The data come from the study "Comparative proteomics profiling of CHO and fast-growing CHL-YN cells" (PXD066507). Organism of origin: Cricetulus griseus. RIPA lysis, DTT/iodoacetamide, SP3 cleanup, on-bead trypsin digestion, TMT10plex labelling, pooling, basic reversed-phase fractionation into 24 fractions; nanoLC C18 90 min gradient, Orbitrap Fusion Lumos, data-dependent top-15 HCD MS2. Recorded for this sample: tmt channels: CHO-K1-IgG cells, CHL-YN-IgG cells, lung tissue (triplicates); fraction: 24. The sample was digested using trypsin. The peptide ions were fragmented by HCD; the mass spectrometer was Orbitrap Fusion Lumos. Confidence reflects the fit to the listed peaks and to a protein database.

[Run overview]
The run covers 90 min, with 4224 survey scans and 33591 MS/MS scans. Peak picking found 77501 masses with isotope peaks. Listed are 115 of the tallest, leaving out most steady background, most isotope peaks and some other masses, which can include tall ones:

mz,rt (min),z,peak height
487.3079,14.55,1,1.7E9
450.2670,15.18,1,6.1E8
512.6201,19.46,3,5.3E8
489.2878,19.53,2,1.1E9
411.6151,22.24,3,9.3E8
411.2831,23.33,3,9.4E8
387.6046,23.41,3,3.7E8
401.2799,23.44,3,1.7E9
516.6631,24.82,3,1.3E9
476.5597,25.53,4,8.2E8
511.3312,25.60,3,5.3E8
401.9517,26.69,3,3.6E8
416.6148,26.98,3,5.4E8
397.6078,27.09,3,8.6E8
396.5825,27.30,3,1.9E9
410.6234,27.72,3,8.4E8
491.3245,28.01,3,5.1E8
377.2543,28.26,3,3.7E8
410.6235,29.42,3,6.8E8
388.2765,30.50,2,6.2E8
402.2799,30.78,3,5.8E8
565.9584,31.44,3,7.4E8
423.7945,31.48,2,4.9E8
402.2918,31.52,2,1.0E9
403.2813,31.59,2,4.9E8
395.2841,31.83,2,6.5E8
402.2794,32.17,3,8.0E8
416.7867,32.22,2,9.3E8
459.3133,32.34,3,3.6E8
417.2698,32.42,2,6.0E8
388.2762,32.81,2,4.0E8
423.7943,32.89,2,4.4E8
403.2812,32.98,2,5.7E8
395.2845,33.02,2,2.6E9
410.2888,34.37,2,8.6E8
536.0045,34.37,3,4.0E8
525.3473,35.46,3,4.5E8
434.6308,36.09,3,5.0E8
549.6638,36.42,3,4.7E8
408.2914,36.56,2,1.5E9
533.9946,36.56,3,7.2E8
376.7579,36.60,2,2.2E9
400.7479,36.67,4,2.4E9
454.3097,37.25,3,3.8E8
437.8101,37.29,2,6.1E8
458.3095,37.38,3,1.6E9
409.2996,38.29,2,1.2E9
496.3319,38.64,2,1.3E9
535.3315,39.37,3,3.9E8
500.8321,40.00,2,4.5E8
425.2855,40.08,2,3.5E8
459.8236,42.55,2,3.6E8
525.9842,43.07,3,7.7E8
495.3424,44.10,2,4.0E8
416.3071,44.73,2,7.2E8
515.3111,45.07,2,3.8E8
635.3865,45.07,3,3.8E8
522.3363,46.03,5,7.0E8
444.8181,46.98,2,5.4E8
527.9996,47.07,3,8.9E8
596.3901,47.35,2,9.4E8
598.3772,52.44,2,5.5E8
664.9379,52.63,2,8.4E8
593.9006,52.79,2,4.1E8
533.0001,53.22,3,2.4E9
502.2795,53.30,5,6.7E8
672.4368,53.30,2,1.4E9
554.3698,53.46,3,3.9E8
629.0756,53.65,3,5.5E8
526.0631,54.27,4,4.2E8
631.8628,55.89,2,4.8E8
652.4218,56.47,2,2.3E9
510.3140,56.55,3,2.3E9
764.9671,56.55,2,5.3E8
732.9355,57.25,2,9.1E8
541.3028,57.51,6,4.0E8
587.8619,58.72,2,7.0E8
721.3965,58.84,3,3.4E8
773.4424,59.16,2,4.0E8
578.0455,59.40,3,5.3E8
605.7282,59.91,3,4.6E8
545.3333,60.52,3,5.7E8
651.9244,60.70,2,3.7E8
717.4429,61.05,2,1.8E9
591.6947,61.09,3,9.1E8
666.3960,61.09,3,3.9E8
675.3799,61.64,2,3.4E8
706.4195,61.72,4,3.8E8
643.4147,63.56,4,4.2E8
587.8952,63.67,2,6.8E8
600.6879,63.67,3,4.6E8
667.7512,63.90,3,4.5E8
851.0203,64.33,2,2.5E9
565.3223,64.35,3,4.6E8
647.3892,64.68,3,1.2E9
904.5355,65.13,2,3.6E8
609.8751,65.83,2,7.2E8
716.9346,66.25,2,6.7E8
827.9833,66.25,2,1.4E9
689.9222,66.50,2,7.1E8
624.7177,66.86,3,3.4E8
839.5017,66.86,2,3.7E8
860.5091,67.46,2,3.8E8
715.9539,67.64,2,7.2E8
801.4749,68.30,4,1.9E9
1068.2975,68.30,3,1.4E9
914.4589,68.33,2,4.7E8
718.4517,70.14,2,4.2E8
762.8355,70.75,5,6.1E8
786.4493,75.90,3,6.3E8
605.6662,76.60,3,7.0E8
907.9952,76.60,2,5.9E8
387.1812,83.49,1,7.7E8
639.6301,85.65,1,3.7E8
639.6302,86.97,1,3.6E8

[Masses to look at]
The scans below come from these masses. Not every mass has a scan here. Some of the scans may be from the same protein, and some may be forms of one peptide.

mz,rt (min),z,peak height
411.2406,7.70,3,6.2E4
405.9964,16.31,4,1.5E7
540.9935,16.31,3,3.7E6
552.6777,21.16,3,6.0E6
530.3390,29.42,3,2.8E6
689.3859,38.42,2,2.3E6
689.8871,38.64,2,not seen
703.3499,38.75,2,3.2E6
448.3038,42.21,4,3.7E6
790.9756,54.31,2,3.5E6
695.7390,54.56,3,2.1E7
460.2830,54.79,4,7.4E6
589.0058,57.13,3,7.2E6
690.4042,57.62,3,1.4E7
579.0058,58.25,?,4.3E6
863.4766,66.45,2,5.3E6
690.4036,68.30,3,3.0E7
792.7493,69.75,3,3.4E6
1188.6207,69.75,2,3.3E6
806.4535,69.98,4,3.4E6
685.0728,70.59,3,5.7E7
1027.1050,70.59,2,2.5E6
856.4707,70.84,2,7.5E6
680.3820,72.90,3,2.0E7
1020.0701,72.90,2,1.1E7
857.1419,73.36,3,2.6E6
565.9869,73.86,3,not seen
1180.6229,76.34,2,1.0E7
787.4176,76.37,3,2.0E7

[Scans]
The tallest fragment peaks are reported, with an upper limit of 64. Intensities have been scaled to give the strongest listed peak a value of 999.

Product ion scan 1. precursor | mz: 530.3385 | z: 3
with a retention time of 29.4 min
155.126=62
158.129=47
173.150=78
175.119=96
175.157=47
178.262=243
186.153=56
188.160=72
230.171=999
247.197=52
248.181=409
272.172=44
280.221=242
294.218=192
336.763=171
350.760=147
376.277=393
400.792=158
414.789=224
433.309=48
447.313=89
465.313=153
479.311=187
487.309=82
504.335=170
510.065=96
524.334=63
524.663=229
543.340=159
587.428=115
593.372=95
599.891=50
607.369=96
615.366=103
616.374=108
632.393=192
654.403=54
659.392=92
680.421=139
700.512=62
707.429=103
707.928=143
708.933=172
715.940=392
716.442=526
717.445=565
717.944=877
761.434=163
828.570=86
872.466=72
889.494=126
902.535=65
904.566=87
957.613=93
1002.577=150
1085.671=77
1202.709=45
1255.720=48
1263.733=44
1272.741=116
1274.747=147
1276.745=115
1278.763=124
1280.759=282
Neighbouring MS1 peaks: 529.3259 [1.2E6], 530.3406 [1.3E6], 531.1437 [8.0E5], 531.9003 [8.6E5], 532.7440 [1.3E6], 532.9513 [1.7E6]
Call: (+229.16)-K(+229.16)LQEQQK(+229.16), probability 99%
Assignments: 230.17 [intact tag] | 294.22 [b1(2+)] | 350.76 [b2(2+)] | 376.28 [y1] | 414.79 [b3(2+)] | 479.31 [b4(2+)] | 487.31 [y2-NH3] | 504.34 [y2] | 524.33 [p-H2O(3+)] | 524.66 [p-NH3(3+)] | 543.34 [b5(2+)] | 587.43 [b1] | 607.37 [b6(2+)] | 615.37 [y3-NH3] | 632.39 [y3] | 700.51 [b2] | 761.43 [y4] | 828.57 [b3] | 872.47 [y5-NH3] | 889.49 [y5] | 957.61 [b4] | 1002.58 [y6] | 1085.67 [b5]

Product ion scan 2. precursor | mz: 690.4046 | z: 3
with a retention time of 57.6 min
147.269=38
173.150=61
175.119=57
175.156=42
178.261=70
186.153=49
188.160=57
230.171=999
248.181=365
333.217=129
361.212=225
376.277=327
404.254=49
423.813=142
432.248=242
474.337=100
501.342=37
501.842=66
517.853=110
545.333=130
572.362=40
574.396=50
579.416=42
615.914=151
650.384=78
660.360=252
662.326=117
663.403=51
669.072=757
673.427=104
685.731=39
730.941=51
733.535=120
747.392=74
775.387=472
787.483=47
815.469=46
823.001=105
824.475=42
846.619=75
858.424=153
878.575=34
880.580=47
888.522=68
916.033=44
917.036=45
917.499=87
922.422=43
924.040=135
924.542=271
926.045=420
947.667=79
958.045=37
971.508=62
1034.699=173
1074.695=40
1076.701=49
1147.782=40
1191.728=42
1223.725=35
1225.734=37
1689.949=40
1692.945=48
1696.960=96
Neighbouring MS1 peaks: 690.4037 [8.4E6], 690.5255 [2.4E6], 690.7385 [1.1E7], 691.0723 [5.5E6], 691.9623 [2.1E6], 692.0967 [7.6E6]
Call: (+229.16)-MALDDM(+15.99)ISTLK(+229.16)K(+229.16), probability 99%
Assignments: 230.17 [intact tag] | 333.22 [a1] | 361.21 [b1] | 376.28 [y1] | 404.25 [a2] | 423.81 [y3(2+)] | 432.25 [b2] | 474.34 [y4(2+)] | 517.85 [y5(2+)] | 545.33 [b3] | 574.40 [y6(2+)] | 660.36 [b4] | 669.07 [p-CH4SO(3+)] | 733.54 [y2] | 747.39 [a5] | 775.39 [b5] | 846.62 [y3] | 858.42 [b6-CH4SO] | 922.42 [b6] | 947.67 [y4] | 971.51 [b7-CH4SO] | 1034.70 [y5] | 1147.78 [y6]

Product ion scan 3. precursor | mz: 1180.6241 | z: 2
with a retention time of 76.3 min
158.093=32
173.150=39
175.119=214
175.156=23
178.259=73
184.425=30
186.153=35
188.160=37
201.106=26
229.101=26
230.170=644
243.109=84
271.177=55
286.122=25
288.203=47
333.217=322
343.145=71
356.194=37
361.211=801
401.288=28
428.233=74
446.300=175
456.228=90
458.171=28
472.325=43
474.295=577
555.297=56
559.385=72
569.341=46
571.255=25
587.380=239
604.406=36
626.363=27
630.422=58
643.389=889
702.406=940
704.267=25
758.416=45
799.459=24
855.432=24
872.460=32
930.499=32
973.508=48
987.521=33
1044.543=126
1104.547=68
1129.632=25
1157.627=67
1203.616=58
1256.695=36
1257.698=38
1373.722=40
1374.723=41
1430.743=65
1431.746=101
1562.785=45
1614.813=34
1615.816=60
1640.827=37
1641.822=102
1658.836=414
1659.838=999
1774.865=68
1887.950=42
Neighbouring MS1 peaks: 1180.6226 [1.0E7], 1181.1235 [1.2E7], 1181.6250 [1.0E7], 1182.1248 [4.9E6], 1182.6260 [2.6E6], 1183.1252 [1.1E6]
Call: (+229.16)-MLLDPMGGIVMTNDGNAILR, probability 99%
Assignments: 158.09 [y1-NH3] | 175.12 [y1] | 201.11 [int(PM-CO)] | 229.10 [int(PM)] | 230.17 [intact tag] | 243.11 [int(GNA)] | 271.18 [y2-NH3] | 286.12 [int(PMG)] | 288.20 [y2] | 333.22 [a1] | 343.15 [int(PMGG)] | 356.19 [int(GNAI)] | 361.21 [b1] | 401.29 [y3] | 446.30 [a2] | 456.23 [int(PMGGI)] | 472.33 [y4] | 474.30 [b2] | 555.30 [int(PMGGIV)] | 559.39 [a3] | 569.34 [y5-NH3] | 587.38 [b3] | 626.36 [y6-NH3] | 643.39 [y6] | 702.41 [b4] | 758.42 [y7] | 799.46 [b5] | 855.43 [y8-NH3] | 872.46 [y8] | 930.50 [b6] | 973.51 [y9] | 987.52 [b7] | 1044.54 [b8] | 1104.55 [y10] | 1129.63 [a9] | 1157.63 [b9] | 1203.62 [y11] | 1256.70 [b10] | 1257.70 [b10 isotope] | 1373.72 [y13] | 1374.72 [y13 isotope] | 1430.74 [y14] | 1431.75 [y14 isotope] | 1640.83 [y16-H2O] | 1641.82 [y16-NH3] | 1658.84 [y16] | 1774.87 [b15]

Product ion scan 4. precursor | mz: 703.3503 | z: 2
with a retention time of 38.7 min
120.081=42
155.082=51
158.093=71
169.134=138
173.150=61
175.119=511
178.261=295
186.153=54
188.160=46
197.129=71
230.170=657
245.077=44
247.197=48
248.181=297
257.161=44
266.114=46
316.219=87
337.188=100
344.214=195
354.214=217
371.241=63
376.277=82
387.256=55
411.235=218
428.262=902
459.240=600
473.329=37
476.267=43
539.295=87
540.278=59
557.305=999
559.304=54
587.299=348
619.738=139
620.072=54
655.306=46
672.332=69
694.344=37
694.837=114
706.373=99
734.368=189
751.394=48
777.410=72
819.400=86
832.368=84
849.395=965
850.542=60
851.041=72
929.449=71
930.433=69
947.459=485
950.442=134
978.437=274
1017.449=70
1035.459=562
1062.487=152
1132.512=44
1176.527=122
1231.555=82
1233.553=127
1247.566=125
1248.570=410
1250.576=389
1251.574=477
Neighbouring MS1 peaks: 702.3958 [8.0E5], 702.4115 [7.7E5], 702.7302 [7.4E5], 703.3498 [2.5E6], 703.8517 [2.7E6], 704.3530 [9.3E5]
Call: (+229.16)-NDQFDEGPVR, probability 99%
Assignments: 120.08 [F immonium] | 155.08 [int(GP)] | 158.09 [y1-NH3] | 169.13 [int(PV-CO)] | 175.12 [y1] | 197.13 [int(PV)] | 230.17 [intact tag] | 245.08 [int(DE)] | 257.16 [y2-NH3] | 316.22 [a1] | 344.21 [b1] | 354.21 [y3-NH3] | 371.24 [y3] | 411.24 [y4-NH3] | 428.26 [y4] | 459.24 [b2] | 539.30 [y5-H2O] | 540.28 [y5-NH3] | 557.31 [y5] | 559.30 [a3] | 587.30 [b3] | 655.31 [y6-NH3] | 672.33 [y6] | 694.34 [p-H2O(2+)] | 694.84 [p-NH3(2+)] | 706.37 [a4] | 734.37 [b4] | 819.40 [y7] | 832.37 [b5-NH3] | 849.40 [b5] | 929.45 [y8-H2O] | 930.43 [y8-NH3] | 947.46 [y8] | 950.44 [a6] | 978.44 [b6] | 1017.45 [b7-H2O] | 1035.46 [b7] | 1062.49 [y9] | 1132.51 [b8]

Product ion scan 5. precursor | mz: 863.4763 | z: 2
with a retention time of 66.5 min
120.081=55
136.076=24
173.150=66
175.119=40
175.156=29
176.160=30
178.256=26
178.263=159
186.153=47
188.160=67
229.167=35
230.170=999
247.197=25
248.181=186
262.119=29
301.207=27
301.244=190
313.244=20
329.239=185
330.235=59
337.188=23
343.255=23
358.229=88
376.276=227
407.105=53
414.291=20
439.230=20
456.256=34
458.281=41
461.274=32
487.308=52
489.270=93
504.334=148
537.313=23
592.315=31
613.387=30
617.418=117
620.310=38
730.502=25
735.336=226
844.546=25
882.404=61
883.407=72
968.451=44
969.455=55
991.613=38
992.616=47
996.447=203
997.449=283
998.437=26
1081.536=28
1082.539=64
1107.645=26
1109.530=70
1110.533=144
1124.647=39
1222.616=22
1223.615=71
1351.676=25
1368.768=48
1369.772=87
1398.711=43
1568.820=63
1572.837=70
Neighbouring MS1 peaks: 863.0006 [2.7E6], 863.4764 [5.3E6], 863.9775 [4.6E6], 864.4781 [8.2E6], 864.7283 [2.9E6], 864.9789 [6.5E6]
Call: (+229.16)-VC(+57.02)MDFNIIQK(+229.16), probability 99%
Assignments: 120.08 [F immonium] | 230.17 [intact tag] | 301.24 [a1] | 329.24 [b1] | 376.28 [y1] | 407.11 [int(C(+57.02)MD)] | 461.27 [a2] | 487.31 [y2-NH3] | 489.27 [b2] | 504.33 [y2] | 592.32 [a3] | 617.42 [y3] | 620.31 [b3] | 730.50 [y4] | 735.34 [b4] | 844.55 [y5] | 882.40 [b5] | 968.45 [a6] | 991.61 [y6] | 992.62 [y6 isotope] | 996.45 [b6] | 1081.54 [a7] | 1109.53 [b7] | 1222.62 [b8]

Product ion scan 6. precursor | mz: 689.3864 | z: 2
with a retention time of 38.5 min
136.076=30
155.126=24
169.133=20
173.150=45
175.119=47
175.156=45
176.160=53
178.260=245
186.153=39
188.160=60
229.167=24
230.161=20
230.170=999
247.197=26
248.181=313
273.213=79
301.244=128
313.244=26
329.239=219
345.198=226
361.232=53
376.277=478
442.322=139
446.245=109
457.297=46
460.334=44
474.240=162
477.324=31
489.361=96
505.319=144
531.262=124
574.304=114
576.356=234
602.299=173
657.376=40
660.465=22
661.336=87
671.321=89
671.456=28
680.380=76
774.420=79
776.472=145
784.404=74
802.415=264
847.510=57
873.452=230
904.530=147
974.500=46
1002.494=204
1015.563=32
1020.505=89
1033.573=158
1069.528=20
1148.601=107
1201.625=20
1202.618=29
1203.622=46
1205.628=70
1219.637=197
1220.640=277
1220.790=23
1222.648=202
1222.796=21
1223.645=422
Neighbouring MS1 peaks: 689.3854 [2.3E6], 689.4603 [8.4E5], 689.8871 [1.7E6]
Call: (+229.16)-DEGASLAEK(+229.16), probability 99%
Assignments: 230.17 [intact tag] | 345.20 [b1] | 376.28 [y1] | 446.25 [a2] | 474.24 [b2] | 505.32 [y2] | 531.26 [b3] | 574.30 [a4] | 576.36 [y3] | 602.30 [b4] | 671.32 [b5-H2O] | 680.38 [p-H2O(2+)] | 774.42 [a6] | 776.47 [y5] | 784.40 [b6-H2O] | 802.42 [b6] | 847.51 [y6] | 873.45 [b7] | 904.53 [y7] | 974.50 [a8] | 1002.49 [b8] | 1015.56 [y8-H2O] | 1033.57 [y8]

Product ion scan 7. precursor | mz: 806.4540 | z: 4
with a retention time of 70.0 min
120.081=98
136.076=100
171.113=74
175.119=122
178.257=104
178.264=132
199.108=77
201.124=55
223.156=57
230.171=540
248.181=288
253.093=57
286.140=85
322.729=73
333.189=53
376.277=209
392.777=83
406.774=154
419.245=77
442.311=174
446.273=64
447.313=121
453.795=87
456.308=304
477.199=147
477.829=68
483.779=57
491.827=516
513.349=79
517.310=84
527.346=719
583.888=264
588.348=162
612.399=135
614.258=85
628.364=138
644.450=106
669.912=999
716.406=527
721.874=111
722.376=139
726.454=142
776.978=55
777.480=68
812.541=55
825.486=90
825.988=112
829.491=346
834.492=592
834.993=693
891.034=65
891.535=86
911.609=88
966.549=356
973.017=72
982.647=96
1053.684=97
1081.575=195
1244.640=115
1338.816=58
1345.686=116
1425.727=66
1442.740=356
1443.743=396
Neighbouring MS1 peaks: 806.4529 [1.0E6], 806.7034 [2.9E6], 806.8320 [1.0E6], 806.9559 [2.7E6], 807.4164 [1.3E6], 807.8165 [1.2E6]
Call: (+229.16)-GK(+229.16)PAVAALGDLTDLPTYDHIQAALASR, probability 99%
Assignments: 136.08 [Y immonium] | 171.11 [int(AV)] | 175.12 [y1] | 199.11 [int(PT)] | 230.17 [intact tag] | 253.09 [int(DH)] | 286.14 [int(LGD)] | 322.73 [b2(2+)] | 333.19 [y3] | 406.77 [b4(2+)] | 446.27 [y4] | 456.31 [b5(2+)] | 477.20 [int(PTYD)] | 483.78 [y9(2+)] | 491.83 [b6(2+)] | 517.31 [y5] | 527.35 [b7(2+)] | 583.89 [b8(2+)] | 588.35 [y6] | 612.40 [b9(2+)] | 614.26 [int(PTYDH)] | 644.45 [b2] | 669.91 [b10(2+)] | 716.41 [y7] | 721.87 [y13(2+)] | 722.38 [y13(2+) isotope] | 726.45 [b11(2+)] | 776.98 [b12(2+)] | 777.48 [b12(2+) isotope] | 812.54 [b4] | 825.49 [b13-H2O(2+)] | 825.99 [b13-H2O(2+) isotope] | 829.49 [y8] | 834.49 [b13(2+)] | 834.99 [b13(2+) isotope] | 891.03 [b14(2+)] | 891.54 [b14(2+) isotope] | 911.61 [b5] | 966.55 [y9] | 982.65 [b6] | 1053.68 [b7] | 1081.58 [y10] | 1244.64 [y11] | 1338.82 [b10] | 1345.69 [y12] | 1425.73 [y13-NH3] | 1442.74 [y13] | 1443.74 [y13 isotope]

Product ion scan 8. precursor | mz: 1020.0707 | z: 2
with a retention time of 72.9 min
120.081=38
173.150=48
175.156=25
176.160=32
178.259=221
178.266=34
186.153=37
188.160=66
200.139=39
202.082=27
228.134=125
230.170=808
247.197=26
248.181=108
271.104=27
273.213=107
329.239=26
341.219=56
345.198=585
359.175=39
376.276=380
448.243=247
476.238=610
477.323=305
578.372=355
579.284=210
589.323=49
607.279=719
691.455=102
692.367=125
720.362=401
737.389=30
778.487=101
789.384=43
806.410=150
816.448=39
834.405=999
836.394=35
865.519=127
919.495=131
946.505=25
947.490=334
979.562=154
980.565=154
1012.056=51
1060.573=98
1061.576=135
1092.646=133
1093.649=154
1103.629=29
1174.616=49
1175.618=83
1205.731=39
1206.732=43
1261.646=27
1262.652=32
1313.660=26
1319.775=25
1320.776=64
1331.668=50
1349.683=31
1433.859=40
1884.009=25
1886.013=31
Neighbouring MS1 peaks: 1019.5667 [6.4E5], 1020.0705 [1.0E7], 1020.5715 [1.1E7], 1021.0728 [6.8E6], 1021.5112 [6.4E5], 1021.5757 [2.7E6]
Call: (+229.16)-DMMLNIINSSITTK(+229.16), probability 99%
Assignments: 200.14 [int(LN-CO)] | 202.08 [int(NS)] | 228.13 [int(LN)] | 230.17 [intact tag] | 341.22 [int(LNI)] | 345.20 [b1] | 359.18 [int(MLN)] | 376.28 [y1] | 448.24 [a2] | 476.24 [b2] | 477.32 [y2] | 578.37 [y3] | 579.28 [a3] | 607.28 [b3] | 691.46 [y4] | 692.37 [a4] | 720.36 [b4] | 778.49 [y5] | 806.41 [a5] | 834.41 [b5] | 865.52 [y6] | 919.50 [a6] | 947.49 [b6] | 979.56 [y7] | 980.57 [y7 isotope] | 1060.57 [b7] | 1092.65 [y8] | 1093.65 [y8 isotope] | 1174.62 [b8] | 1205.73 [y9] | 1206.73 [y9 isotope] | 1261.65 [b9] | 1262.65 [b9 isotope] | 1319.78 [y10]

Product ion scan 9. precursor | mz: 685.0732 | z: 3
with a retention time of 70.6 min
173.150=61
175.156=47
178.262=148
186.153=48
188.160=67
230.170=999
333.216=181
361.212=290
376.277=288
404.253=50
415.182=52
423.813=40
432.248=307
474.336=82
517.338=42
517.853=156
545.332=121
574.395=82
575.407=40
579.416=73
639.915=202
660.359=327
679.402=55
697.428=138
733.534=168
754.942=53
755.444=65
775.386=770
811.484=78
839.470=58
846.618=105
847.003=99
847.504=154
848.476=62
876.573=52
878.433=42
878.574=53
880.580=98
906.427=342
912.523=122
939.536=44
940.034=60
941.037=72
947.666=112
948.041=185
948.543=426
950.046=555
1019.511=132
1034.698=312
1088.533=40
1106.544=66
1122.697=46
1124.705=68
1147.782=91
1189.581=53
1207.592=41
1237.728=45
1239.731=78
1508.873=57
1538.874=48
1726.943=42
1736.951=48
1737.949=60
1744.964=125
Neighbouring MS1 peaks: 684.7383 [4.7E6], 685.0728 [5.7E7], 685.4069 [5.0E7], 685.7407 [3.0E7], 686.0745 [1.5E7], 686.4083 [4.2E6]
Relative to scan 2, the neutral mass is about 15.99 Da lighter. Shared peaks include scan 2's y3, y3(2+), y4, y4(2+), y5, y5(2+), y6 and y6(2+). Moved by the same mass: that scan's b6 to 906.43.
Call: (+229.16)-MALDDMISTLK(+229.16)K(+229.16), probability 99%
Assignments: 230.17 [intact tag] | 333.22 [a1] | 361.21 [b1] | 376.28 [y1] | 404.25 [a2] | 415.18 [int(ALDD)] | 423.81 [y3(2+)] | 432.25 [b2] | 474.34 [y4(2+)] | 517.34 [a3] | 517.85 [y5(2+)] | 545.33 [b3] | 574.40 [y6(2+)] | 639.92 [y7(2+)] | 660.36 [b4] | 679.40 [p-NH3(3+)] | 697.43 [y8(2+)] | 733.53 [y2] | 754.94 [y9(2+)] | 755.44 [y9(2+) isotope] | 775.39 [b5] | 811.48 [y10(2+)] | 839.47 [b11(2+)] | 846.62 [y3] | 847.00 [y11(2+)] | 847.50 [y11(2+) isotope] | 878.43 [a6] | 906.43 [b6] | 947.67 [y4] | 1019.51 [b7] | 1034.70 [y5] | 1088.53 [b8-H2O] | 1106.54 [b8] | 1147.78 [y6] | 1189.58 [b9-H2O] | 1207.59 [b9] | 1508.87 [y9]

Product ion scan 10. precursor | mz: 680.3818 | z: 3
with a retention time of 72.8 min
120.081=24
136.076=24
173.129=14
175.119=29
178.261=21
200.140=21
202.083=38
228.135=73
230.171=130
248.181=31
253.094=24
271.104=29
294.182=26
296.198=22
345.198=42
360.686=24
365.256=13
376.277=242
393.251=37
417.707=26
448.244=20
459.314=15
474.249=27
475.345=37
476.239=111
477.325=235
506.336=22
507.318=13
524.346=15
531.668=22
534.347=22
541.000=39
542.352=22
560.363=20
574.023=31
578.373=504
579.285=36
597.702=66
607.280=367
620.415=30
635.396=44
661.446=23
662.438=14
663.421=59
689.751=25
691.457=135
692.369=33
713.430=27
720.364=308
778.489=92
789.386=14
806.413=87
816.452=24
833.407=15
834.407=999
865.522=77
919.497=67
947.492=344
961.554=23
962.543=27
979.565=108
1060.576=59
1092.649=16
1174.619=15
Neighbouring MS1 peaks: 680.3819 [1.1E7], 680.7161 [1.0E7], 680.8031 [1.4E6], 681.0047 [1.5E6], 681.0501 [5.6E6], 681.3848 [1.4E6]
Same neutral mass as scan 8, at another charge and at about the same time. The peaks in common include scan 8's y1, y2, y3, y4, y5, y6, y7 and y8.
Call: (+229.16)-DMMLNIINSSITTK(+229.16), probability 99%
Assignments: 200.14 [int(LN-CO)] | 202.08 [int(NS)] | 228.14 [int(LN)] | 230.17 [intact tag] | 345.20 [b1] | 376.28 [y1] | 448.24 [a2] | 459.31 [y2-H2O] | 476.24 [b2] | 477.33 [y2] | 560.36 [y3-H2O] | 578.37 [y3] | 579.29 [a3] | 607.28 [b3] | 691.46 [y4] | 692.37 [a4] | 720.36 [b4] | 778.49 [y5] | 806.41 [a5] | 834.41 [b5] | 865.52 [y6] | 919.50 [a6] | 947.49 [b6] | 961.55 [y7-H2O] | 962.54 [y7-NH3] | 979.57 [y7] | 1060.58 [b7] | 1092.65 [y8] | 1174.62 [b8]

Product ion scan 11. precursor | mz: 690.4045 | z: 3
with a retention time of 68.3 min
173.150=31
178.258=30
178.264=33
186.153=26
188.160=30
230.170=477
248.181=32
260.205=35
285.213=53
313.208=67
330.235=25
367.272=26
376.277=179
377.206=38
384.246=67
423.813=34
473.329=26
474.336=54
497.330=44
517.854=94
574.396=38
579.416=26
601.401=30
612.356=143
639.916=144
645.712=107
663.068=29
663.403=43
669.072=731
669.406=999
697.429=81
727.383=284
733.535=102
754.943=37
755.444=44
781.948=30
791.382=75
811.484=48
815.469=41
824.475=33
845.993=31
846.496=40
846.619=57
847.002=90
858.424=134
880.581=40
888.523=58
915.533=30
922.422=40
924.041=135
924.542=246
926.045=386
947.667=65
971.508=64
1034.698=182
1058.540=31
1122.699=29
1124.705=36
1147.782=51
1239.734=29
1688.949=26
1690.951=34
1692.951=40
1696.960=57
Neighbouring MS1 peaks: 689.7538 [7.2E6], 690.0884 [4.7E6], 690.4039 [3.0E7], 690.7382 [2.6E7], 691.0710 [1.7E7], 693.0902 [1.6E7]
Same precursor as scan 2, but 11 min later. A modification may sit on another residue here, which would move the fragments between the two sites. The peaks in common include that scan's y3, y3(2+), y4, y4(2+), y5, y5(2+), y6 and y6(2+).
Call: (+229.16)-M(+15.99)ALDDMISTLK(+229.16)K(+229.16), probability 99%
Assignments: 230.17 [intact tag] | 367.27 [y2(2+)] | 376.28 [y1] | 377.21 [b1] | 384.25 [b2-CH4SO] | 423.81 [y3(2+)] | 474.34 [y4(2+)] | 497.33 [b3-CH4SO] | 517.85 [y5(2+)] | 574.40 [y6(2+)] | 612.36 [b4-CH4SO] | 639.92 [y7(2+)] | 669.07 [p-CH4SO(3+)] | 669.41 [p-CH4SO(3+) isotope] | 697.43 [y8(2+)] | 727.38 [b5-CH4SO] | 733.54 [y2] | 754.94 [y9(2+)] | 755.44 [y9(2+) isotope] | 791.38 [b5] | 811.48 [y10(2+)] | 846.62 [y3] | 847.00 [y11(2+)] | 858.42 [b6-CH4SO] | 922.42 [b6] | 947.67 [y4] | 971.51 [b7-CH4SO] | 1034.70 [y5] | 1058.54 [b8-CH4SO] | 1147.78 [y6]

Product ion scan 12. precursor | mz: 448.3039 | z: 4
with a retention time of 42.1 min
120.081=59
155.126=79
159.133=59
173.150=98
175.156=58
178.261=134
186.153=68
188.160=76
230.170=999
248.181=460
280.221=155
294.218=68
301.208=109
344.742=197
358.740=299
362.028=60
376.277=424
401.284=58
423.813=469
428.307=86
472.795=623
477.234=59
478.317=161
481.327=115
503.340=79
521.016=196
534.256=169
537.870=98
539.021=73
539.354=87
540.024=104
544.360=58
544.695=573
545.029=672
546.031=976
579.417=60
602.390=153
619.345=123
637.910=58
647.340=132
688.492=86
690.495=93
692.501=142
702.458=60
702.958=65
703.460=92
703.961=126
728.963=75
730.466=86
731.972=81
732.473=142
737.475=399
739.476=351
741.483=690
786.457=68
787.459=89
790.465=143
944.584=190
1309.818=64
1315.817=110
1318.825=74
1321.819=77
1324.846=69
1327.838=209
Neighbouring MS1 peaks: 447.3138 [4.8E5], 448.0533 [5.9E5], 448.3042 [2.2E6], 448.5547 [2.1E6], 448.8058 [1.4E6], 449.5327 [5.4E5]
Call: (+229.16)-K(+229.16)EIDIK(+229.16)K(+229.16), probability 99%
Assignments: 230.17 [intact tag] | 294.22 [b1(2+)] | 358.74 [b2(2+)] | 376.28 [y1] | 423.81 [y3(2+)] | 472.80 [b4(2+)] | 481.33 [y4(2+)] | 537.87 [y5(2+)] | 602.39 [y6(2+)] | 944.58 [b4]

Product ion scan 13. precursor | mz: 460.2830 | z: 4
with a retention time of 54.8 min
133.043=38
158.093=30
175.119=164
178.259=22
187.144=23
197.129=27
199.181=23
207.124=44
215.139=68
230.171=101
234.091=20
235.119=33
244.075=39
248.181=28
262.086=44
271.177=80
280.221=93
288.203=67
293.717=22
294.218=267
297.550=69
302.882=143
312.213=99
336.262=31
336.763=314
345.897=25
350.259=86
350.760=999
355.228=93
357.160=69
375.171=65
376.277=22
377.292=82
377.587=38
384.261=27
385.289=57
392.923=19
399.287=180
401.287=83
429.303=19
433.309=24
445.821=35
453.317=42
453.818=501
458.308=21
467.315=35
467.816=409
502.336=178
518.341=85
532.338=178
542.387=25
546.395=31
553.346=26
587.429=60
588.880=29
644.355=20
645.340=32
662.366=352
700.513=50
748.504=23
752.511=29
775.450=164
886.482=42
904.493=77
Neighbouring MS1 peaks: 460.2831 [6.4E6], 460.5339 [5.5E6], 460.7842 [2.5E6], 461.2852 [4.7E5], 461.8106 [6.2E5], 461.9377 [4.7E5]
Call: (+229.16)-K(+229.16)LPHELC(+57.02)TLIR, probability 99%
Assignments: 133.04 [C(cam) immonium] | 158.09 [y1-NH3] | 175.12 [y1] | 187.14 [int(TL-CO)] | 197.13 [int(TL-H2O)] | 207.12 [int(PH-CO)] | 215.14 [int(TL)] | 230.17 [intact tag] | 234.09 [int(C(+57.02)T-CO)] | 235.12 [int(PH)] | 244.08 [int(C(+57.02)T-H2O)] | 262.09 [int(C(+57.02)T)] | 271.18 [y2-NH3] | 288.20 [y2] | 294.22 [b1(2+)] | 312.21 [b4(3+)] | 350.76 [b2(2+)] | 355.23 [b5(3+)] | 357.16 [int(LC(+57.02)T-H2O)] | 375.17 [int(LC(+57.02)T)] | 384.26 [y3-NH3] | 392.92 [b6(3+)] | 399.29 [b3(2+)] | 401.29 [y3] | 467.82 [b4(2+)] | 502.34 [y4] | 532.34 [b5(2+)] | 587.43 [b1] | 588.88 [b6(2+)] | 644.36 [y5-H2O] | 645.34 [y5-NH3] | 662.37 [y5] | 700.51 [b2] | 775.45 [y6] | 886.48 [y7-H2O] | 904.49 [y7]

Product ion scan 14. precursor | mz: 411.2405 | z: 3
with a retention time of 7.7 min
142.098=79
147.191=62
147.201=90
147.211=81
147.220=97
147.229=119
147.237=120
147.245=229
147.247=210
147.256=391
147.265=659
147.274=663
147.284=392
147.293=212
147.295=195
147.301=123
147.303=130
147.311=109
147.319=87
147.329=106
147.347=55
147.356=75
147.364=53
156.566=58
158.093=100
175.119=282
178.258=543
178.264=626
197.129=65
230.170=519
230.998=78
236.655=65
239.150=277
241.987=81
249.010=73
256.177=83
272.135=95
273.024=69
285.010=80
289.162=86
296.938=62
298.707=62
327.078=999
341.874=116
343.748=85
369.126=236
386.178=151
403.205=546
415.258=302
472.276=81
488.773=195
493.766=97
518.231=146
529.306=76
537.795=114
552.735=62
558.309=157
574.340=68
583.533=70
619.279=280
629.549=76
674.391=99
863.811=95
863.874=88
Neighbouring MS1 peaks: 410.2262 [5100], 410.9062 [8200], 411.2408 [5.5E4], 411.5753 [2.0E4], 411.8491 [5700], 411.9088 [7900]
Call: VRK(+229.16)TDNNR, probability 99%
Assignments: 158.09 [y1-NH3] | 175.12 [y1] | 230.17 [intact tag] | 239.15 [b2-NH3] | 256.18 [b2] | 272.14 [y2-NH3] | 289.16 [y2] | 298.71 [b3-NH3(2+)] | 386.18 [y3-NH3] | 403.21 [y3] | 415.26 [b5(2+)] | 472.28 [b6(2+)] | 488.77 [y6(2+)] | 518.23 [y4] | 529.31 [b7(2+)] | 558.31 [y7-NH3(2+)] | 574.34 [int(K(+229.16)TD)] | 619.28 [y5]

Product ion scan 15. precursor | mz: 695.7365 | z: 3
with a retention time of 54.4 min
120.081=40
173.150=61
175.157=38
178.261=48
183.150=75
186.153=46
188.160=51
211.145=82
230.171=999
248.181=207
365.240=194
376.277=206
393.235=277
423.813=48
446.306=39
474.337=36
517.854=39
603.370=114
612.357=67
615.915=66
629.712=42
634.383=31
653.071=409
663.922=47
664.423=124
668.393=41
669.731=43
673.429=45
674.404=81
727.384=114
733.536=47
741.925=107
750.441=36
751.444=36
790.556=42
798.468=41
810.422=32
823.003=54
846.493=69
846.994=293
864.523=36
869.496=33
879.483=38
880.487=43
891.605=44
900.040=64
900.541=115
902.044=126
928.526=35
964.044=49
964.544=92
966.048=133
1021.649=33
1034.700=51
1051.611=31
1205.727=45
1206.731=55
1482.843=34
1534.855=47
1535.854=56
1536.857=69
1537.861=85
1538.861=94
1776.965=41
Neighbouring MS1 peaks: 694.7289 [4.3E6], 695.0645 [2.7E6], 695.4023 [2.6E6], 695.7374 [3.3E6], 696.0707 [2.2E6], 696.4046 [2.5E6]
Call: (+229.16)-YPLFEGQETGK(+229.16)K(+229.16) with an M+1 precursor, probability 85% or none of these, probability 15%
Assignments: 120.08 [F immonium] | 230.17 [intact tag] | 365.24 [a1] | 376.28 [y1] | 393.24 [b1] | 446.31 [y4(2+)] | 603.37 [b3] | 733.54 [y2] | 750.44 [b4] | 751.44 [b4 isotope] | 790.56 [y3] | 846.49 [y11(2+)] | 846.99 [y11(2+) isotope] | 879.48 [b5] | 880.49 [b5 isotope] | 891.61 [y4] | 1205.73 [y7] | 1206.73 [y7 isotope]

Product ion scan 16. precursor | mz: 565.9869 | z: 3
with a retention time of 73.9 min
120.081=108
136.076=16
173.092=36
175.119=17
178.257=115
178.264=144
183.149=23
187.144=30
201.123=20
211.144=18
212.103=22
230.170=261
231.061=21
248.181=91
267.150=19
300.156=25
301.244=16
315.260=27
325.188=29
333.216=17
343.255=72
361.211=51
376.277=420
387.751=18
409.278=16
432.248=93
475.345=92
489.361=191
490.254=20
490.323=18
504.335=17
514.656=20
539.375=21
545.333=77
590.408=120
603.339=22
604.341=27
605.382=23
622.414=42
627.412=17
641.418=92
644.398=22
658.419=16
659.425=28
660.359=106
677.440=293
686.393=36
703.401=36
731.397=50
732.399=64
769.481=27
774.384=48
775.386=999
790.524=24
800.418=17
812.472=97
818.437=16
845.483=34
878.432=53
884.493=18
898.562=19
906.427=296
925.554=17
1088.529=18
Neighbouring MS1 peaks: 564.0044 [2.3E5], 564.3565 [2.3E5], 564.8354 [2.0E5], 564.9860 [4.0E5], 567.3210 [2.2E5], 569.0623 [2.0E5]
Relative to scan 9, this peptide measures about 357.26 Da lighter. Recurring here: scan 9's b1, b2, b3, b4, b5, b6 and y1. Shifted by that mass: that scan's y3 to 489.36 (y2 here), y4 to 590.41 (y3 here), y5 to 677.44 (y4 here), y6 to 790.52 (y5 here).
Call: (+229.16)-MALDDMISTLK(+229.16), probability 99%
Assignments: 201.12 [int(IS)] | 230.17 [intact tag] | 231.06 [int(DD)] | 300.16 [int(ALD)] | 333.22 [a1] | 361.21 [b1] | 376.28 [y1] | 432.25 [b2] | 489.36 [y2] | 545.33 [b3] | 590.41 [y3] | 659.43 [y4-H2O] | 660.36 [b4] | 677.44 [y4] | 775.39 [b5] | 790.52 [y5] | 878.43 [a6] | 906.43 [b6] | 1088.53 [b8-H2O]

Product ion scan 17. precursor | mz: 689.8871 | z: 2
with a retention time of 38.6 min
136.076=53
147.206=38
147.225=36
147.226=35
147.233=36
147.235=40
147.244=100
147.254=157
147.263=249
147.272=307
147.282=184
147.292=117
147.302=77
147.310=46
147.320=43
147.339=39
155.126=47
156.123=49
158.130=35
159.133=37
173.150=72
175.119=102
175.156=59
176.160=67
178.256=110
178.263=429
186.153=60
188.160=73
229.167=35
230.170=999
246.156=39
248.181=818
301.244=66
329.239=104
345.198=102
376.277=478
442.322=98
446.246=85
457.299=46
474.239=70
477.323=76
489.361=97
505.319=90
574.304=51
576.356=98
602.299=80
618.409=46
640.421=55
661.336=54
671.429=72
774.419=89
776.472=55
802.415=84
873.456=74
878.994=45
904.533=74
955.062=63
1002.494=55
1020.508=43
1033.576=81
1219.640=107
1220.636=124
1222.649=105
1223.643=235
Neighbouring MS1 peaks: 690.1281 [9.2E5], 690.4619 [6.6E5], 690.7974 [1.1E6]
Call: (+229.16)-DEGASLAEK(+229.16) with an M+1 precursor, probability 99%
Assignments: 230.17 [intact tag] | 345.20 [b1] | 376.28 [y1] | 446.25 [a2] | 474.24 [b2] | 505.32 [y2] | 574.30 [a4] | 576.36 [y3] | 602.30 [b4] | 671.43 [y4-H2O] | 774.42 [a6] | 776.47 [y5] | 802.42 [b6] | 873.46 [b7] | 904.53 [y7] | 1002.49 [b8] | 1033.58 [y8]

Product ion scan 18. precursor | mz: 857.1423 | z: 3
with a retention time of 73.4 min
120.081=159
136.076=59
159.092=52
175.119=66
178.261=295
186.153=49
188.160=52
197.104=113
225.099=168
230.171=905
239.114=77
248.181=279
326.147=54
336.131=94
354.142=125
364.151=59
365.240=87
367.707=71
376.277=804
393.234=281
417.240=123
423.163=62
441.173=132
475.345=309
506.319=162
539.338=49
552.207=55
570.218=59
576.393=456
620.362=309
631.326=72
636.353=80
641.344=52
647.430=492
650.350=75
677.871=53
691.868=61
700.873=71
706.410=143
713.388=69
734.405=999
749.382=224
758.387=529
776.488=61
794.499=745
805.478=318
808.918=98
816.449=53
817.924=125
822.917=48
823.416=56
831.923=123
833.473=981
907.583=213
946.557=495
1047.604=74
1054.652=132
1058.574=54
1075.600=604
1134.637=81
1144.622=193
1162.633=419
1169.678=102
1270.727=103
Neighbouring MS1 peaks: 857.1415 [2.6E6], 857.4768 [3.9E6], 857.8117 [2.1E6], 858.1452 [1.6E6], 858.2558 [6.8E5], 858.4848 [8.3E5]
Call: (+229.16)-YLNNVIESHTDFIFATVK(+229.16), probability 99%
Assignments: 120.08 [F immonium] | 136.08 [Y immonium] | 197.10 [int(SH-CO)] | 225.10 [int(SH)] | 230.17 [intact tag] | 239.11 [int(HT)] | 326.15 [int(SHT)] | 336.13 [int(ESH-H2O)] | 354.14 [int(ESH)] | 364.15 [int(TDF)] | 365.24 [a1] | 376.28 [y1] | 393.23 [b1] | 441.17 [int(SHTD)] | 475.35 [y2] | 506.32 [b2] | 576.39 [y3] | 620.36 [b3] | 641.34 [b9-H2O(2+)] | 647.43 [y4] | 650.35 [b9(2+)] | 691.87 [b10-H2O(2+)] | 700.87 [b10(2+)] | 706.41 [a4] | 734.41 [b4] | 749.38 [b11-H2O(2+)] | 758.39 [b11(2+)] | 776.49 [y5-H2O] | 794.50 [y5] | 805.48 [a5] | 816.45 [b5-NH3] | 822.92 [b12-H2O(2+)] | 823.42 [b12-H2O(2+) isotope] | 831.92 [b12(2+)] | 833.47 [b5] | 907.58 [y6] | 946.56 [b6] | 1047.60 [a7] | 1054.65 [y7] | 1058.57 [b7-NH3] | 1075.60 [b7] | 1134.64 [a8] | 1144.62 [b8-H2O] | 1162.63 [b8] | 1169.68 [y8] | 1270.73 [y9]

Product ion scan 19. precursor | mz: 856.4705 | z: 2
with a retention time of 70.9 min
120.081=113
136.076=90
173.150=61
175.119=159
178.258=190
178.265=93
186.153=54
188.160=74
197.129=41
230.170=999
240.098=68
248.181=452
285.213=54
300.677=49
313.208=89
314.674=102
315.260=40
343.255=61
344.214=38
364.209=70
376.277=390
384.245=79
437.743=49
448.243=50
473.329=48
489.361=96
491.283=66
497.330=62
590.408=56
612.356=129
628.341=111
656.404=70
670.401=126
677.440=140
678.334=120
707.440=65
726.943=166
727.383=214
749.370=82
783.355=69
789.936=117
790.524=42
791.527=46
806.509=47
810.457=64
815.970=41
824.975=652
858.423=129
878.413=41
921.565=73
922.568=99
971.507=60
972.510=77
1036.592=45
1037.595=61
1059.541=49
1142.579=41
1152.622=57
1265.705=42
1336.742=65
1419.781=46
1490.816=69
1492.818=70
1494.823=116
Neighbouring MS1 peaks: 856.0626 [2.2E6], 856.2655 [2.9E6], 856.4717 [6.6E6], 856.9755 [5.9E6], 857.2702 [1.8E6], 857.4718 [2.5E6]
Relative to scan 16, this peptide measures about 15.99 Da heavier. The peaks in common include that scan's y1, y2, y3, y4 and y5. Shifted by that mass: scan 16's b2 to 448.24.
Call: (+229.16)-M(+15.99)ALDDMISTLK(+229.16), probability 90%
Assignments: 230.17 [intact tag] | 376.28 [y1] | 384.25 [b2-CH4SO] | 448.24 [b2] | 489.36 [y2] | 497.33 [b3-CH4SO] | 590.41 [y3] | 612.36 [b4-CH4SO] | 677.44 [y4] | 727.38 [b5-CH4SO] | 790.52 [y5] | 858.42 [b6-CH4SO] | 921.57 [y6] | 971.51 [b7-CH4SO] | 1036.59 [y7]

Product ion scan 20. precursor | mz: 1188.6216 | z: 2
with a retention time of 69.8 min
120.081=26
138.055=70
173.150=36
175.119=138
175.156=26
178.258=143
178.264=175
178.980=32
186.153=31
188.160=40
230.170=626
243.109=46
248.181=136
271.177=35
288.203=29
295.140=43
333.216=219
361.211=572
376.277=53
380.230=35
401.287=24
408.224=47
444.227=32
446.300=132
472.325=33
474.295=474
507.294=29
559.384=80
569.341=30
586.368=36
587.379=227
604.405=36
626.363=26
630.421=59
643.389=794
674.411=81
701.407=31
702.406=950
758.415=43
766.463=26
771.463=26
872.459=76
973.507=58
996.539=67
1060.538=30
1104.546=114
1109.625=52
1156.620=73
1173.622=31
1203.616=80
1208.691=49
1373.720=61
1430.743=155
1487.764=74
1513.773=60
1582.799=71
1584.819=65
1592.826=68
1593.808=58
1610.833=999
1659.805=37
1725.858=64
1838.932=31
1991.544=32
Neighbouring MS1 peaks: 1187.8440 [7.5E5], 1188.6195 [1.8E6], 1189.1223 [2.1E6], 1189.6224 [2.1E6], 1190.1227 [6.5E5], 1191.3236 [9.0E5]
Against scan 3, this peptide measures about 15.99 Da heavier. The peaks in common include scan 3's y6, y7, y8, y9, y10, y11, y13 and y14. Shifted by that mass: that scan's b8 to 1060.54, b9 to 1173.62.
Call: (+229.16)-MLLDPM(+15.99)GGIVMTNDGNAILR, probability 99%
Assignments: 175.12 [y1] | 230.17 [intact tag] | 243.11 [int(GNA)] | 271.18 [y2-NH3] | 288.20 [y2] | 333.22 [a1] | 361.21 [b1] | 401.29 [y3] | 446.30 [a2] | 472.33 [y4] | 474.30 [b2] | 559.38 [a3] | 569.34 [y5-NH3] | 586.37 [y5] | 587.38 [b3] | 626.36 [y6-NH3] | 643.39 [y6] | 674.41 [a4] | 702.41 [b4] | 758.42 [y7] | 872.46 [y8] | 973.51 [y9] | 996.54 [b8-CH4SO] | 1060.54 [b8] | 1104.55 [y10] | 1109.63 [b9-CH4SO] | 1156.62 [p-CH4SO(2+)] | 1173.62 [b9] | 1203.62 [y11] | 1208.69 [b10-CH4SO] | 1373.72 [y13] | 1430.74 [y14] | 1513.77 [y15-CH4SO] | 1610.83 [y16-CH4SO] | 1725.86 [y17-CH4SO] | 1838.93 [y18-CH4SO]

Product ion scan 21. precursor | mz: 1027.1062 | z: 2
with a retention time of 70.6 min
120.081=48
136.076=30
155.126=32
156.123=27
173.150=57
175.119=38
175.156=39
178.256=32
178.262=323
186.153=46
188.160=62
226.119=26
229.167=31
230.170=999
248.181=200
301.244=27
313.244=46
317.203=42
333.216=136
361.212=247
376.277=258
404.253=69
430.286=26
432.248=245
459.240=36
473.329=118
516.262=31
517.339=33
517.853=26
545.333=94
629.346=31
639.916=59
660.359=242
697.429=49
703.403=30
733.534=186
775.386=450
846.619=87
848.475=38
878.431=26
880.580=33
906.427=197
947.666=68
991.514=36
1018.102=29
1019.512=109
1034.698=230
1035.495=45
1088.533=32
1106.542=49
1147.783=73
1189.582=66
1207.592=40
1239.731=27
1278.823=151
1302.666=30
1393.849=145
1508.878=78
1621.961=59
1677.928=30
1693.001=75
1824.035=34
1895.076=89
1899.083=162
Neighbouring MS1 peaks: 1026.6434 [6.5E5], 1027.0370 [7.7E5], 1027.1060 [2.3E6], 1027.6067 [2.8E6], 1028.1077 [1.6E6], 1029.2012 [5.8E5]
Same neutral mass as scan 9, in a different charge state and at about the same time. The peaks in common include that scan's y2, y3, y4, y5, y6, y7(2+), y8(2+) and y9.
Call: (+229.16)-MALDDMISTLK(+229.16)K(+229.16), probability 99%
Assignments: 230.17 [intact tag] | 333.22 [a1] | 361.21 [b1] | 376.28 [y1] | 404.25 [a2] | 432.25 [b2] | 517.34 [a3] | 545.33 [b3] | 639.92 [y7(2+)] | 660.36 [b4] | 697.43 [y8(2+)] | 733.53 [y2] | 775.39 [b5] | 846.62 [y3] | 878.43 [a6] | 906.43 [b6] | 947.67 [y4] | 991.51 [a7] | 1018.10 [p-H2O(2+)] | 1019.51 [b7] | 1034.70 [y5] | 1088.53 [b8-H2O] | 1106.54 [b8] | 1147.78 [y6] | 1189.58 [b9-H2O] | 1207.59 [b9] | 1278.82 [y7] | 1302.67 [b10-H2O] | 1393.85 [y8] | 1508.88 [y9] | 1621.96 [y10] | 1677.93 [b11] | 1693.00 [y11]

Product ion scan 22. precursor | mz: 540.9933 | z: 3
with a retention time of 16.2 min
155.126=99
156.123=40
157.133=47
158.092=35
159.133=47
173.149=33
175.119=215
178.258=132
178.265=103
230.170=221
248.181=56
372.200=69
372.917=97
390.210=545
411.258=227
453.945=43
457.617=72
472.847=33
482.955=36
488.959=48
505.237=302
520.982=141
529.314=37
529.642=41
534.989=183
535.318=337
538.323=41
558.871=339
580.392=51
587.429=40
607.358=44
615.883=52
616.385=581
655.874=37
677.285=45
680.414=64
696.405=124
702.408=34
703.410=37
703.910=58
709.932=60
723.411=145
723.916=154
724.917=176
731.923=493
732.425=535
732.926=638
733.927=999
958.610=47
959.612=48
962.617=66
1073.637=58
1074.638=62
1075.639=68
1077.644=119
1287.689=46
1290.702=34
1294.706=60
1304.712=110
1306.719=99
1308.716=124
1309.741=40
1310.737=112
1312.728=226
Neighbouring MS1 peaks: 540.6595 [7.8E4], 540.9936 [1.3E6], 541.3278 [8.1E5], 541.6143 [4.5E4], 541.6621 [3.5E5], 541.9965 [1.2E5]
Call: (+229.16)-K(+229.16)K(+229.16)GDDQSR, probability 99%
Assignments: 158.09 [y1-NH3] | 175.12 [y1] | 230.17 [intact tag] | 372.20 [y3-H2O] | 390.21 [y3] | 472.85 [b2(2+)] | 505.24 [y4] | 534.99 [p-H2O(3+)] | 535.32 [p-NH3(3+)] | 558.87 [b4(2+)] | 587.43 [b1] | 616.39 [b5(2+)] | 677.29 [y6] | 680.41 [b6(2+)]

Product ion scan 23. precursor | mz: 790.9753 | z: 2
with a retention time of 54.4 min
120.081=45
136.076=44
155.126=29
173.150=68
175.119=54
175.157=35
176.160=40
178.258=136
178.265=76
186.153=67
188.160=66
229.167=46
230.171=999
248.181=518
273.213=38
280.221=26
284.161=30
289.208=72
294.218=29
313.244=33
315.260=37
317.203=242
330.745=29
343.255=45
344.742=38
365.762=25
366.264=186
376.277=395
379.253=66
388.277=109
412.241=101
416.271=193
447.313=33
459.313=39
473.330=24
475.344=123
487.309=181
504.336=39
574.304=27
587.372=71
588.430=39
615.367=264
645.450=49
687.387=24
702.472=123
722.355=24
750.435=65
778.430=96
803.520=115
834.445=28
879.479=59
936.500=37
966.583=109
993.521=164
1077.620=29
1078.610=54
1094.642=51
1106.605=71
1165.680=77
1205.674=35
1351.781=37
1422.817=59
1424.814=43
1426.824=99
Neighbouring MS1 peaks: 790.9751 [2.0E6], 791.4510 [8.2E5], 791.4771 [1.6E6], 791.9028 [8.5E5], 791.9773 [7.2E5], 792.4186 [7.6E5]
Call: (+229.16)-SVAQYTGGIVK(+229.16), probability 99%
Assignments: 136.08 [Y immonium] | 230.17 [intact tag] | 289.21 [a1] | 317.20 [b1] | 376.28 [y1] | 388.28 [a2] | 416.27 [b2] | 459.31 [a3] | 475.34 [y2] | 487.31 [b3] | 587.37 [a4] | 588.43 [y3] | 615.37 [b4] | 645.45 [y4] | 702.47 [y5] | 750.44 [a5] | 778.43 [b5] | 803.52 [y6] | 879.48 [b6] | 936.50 [b7] | 966.58 [y7] | 993.52 [b8] | 1077.62 [y8-NH3] | 1078.61 [a9] | 1094.64 [y8] | 1106.61 [b9] | 1165.68 [y9] | 1205.67 [b10]

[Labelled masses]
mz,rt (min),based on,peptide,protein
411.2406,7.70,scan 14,VRK(+229.16)TDNNR,Cct3
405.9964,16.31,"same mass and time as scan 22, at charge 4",(+229.16)-K(+229.16)K(+229.16)GDDQSR,Cct3
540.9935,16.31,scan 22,(+229.16)-K(+229.16)K(+229.16)GDDQSR,Cct3
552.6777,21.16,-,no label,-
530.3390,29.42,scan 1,(+229.16)-K(+229.16)LQEQQK(+229.16),Ttc33
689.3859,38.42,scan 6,(+229.16)-DEGASLAEK(+229.16),Ttc33
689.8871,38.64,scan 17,(+229.16)-DEGASLAEK(+229.16) with an M+1 precursor,Ttc33
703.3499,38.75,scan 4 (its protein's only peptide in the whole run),(+229.16)-NDQFDEGPVR,Pigq (rests on one peptide)
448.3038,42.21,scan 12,(+229.16)-K(+229.16)EIDIK(+229.16)K(+229.16),Cct3
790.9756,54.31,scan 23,(+229.16)-SVAQYTGGIVK(+229.16),Pmpca
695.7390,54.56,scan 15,(+229.16)-YPLFEGQETGK(+229.16)K(+229.16) with an M+1 precursor,Gars1
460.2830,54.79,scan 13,(+229.16)-K(+229.16)LPHELC(+57.02)TLIR,Pmpca
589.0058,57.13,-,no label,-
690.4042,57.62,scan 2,(+229.16)-MALDDM(+15.99)ISTLK(+229.16)K(+229.16),Cct3
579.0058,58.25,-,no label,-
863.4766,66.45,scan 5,(+229.16)-VC(+57.02)MDFNIIQK(+229.16),Iars1
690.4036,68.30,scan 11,(+229.16)-M(+15.99)ALDDMISTLK(+229.16)K(+229.16),Cct3
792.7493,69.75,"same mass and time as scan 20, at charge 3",(+229.16)-MLLDPM(+15.99)GGIVMTNDGNAILR,Cct3
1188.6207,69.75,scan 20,(+229.16)-MLLDPM(+15.99)GGIVMTNDGNAILR,Cct3
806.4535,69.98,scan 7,(+229.16)-GK(+229.16)PAVAALGDLTDLPTYDHIQAALASR,Pmpca
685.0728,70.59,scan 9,(+229.16)-MALDDMISTLK(+229.16)K(+229.16),Cct3
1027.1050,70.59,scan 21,(+229.16)-MALDDMISTLK(+229.16)K(+229.16),Cct3
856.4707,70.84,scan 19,(+229.16)-M(+15.99)ALDDMISTLK(+229.16),Cct3
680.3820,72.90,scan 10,(+229.16)-DMMLNIINSSITTK(+229.16),Cct3
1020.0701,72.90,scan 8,(+229.16)-DMMLNIINSSITTK(+229.16),Cct3
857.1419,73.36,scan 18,(+229.16)-YLNNVIESHTDFIFATVK(+229.16),Iars1
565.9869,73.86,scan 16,(+229.16)-MALDDMISTLK(+229.16),Cct3
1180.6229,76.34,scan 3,(+229.16)-MLLDPMGGIVMTNDGNAILR,Cct3
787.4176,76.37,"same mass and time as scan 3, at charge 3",(+229.16)-MLLDPMGGIVMTNDGNAILR,Cct3

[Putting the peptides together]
- Scans 1, 6 and 17: 2 peptides of Tetratricopeptide repeat domain 33 (Ttc33, G3HHG9). These scans cover residues 64-72 and 173-179 of its 262 residues.
- Scans 2, 3, 8, 9, 10, 11, 12, 14, 16, 19, 20, 21 and 22: 7 peptides of T-complex protein 1 subunit gamma (Cct3, G3HG83). These scans cover residues 49-68, 128-139, 150-163, 191-197, 315-322 and 528-535 of its 545 residues.
- Scans 5 and 18: 2 peptides of Isoleucine--tRNA ligase, cytoplasmic (Iars1, G3HP24). These scans cover residues 335-344 and 1021-1038 of its 1262 residues.
- Scans 7, 13 and 23: 3 peptides of Mitochondrial-processing peptidase subunit alpha (Pmpca, A0A8C2QE55). These scans cover residues 288-298, 459-469 and 486-512 of its 524 residues.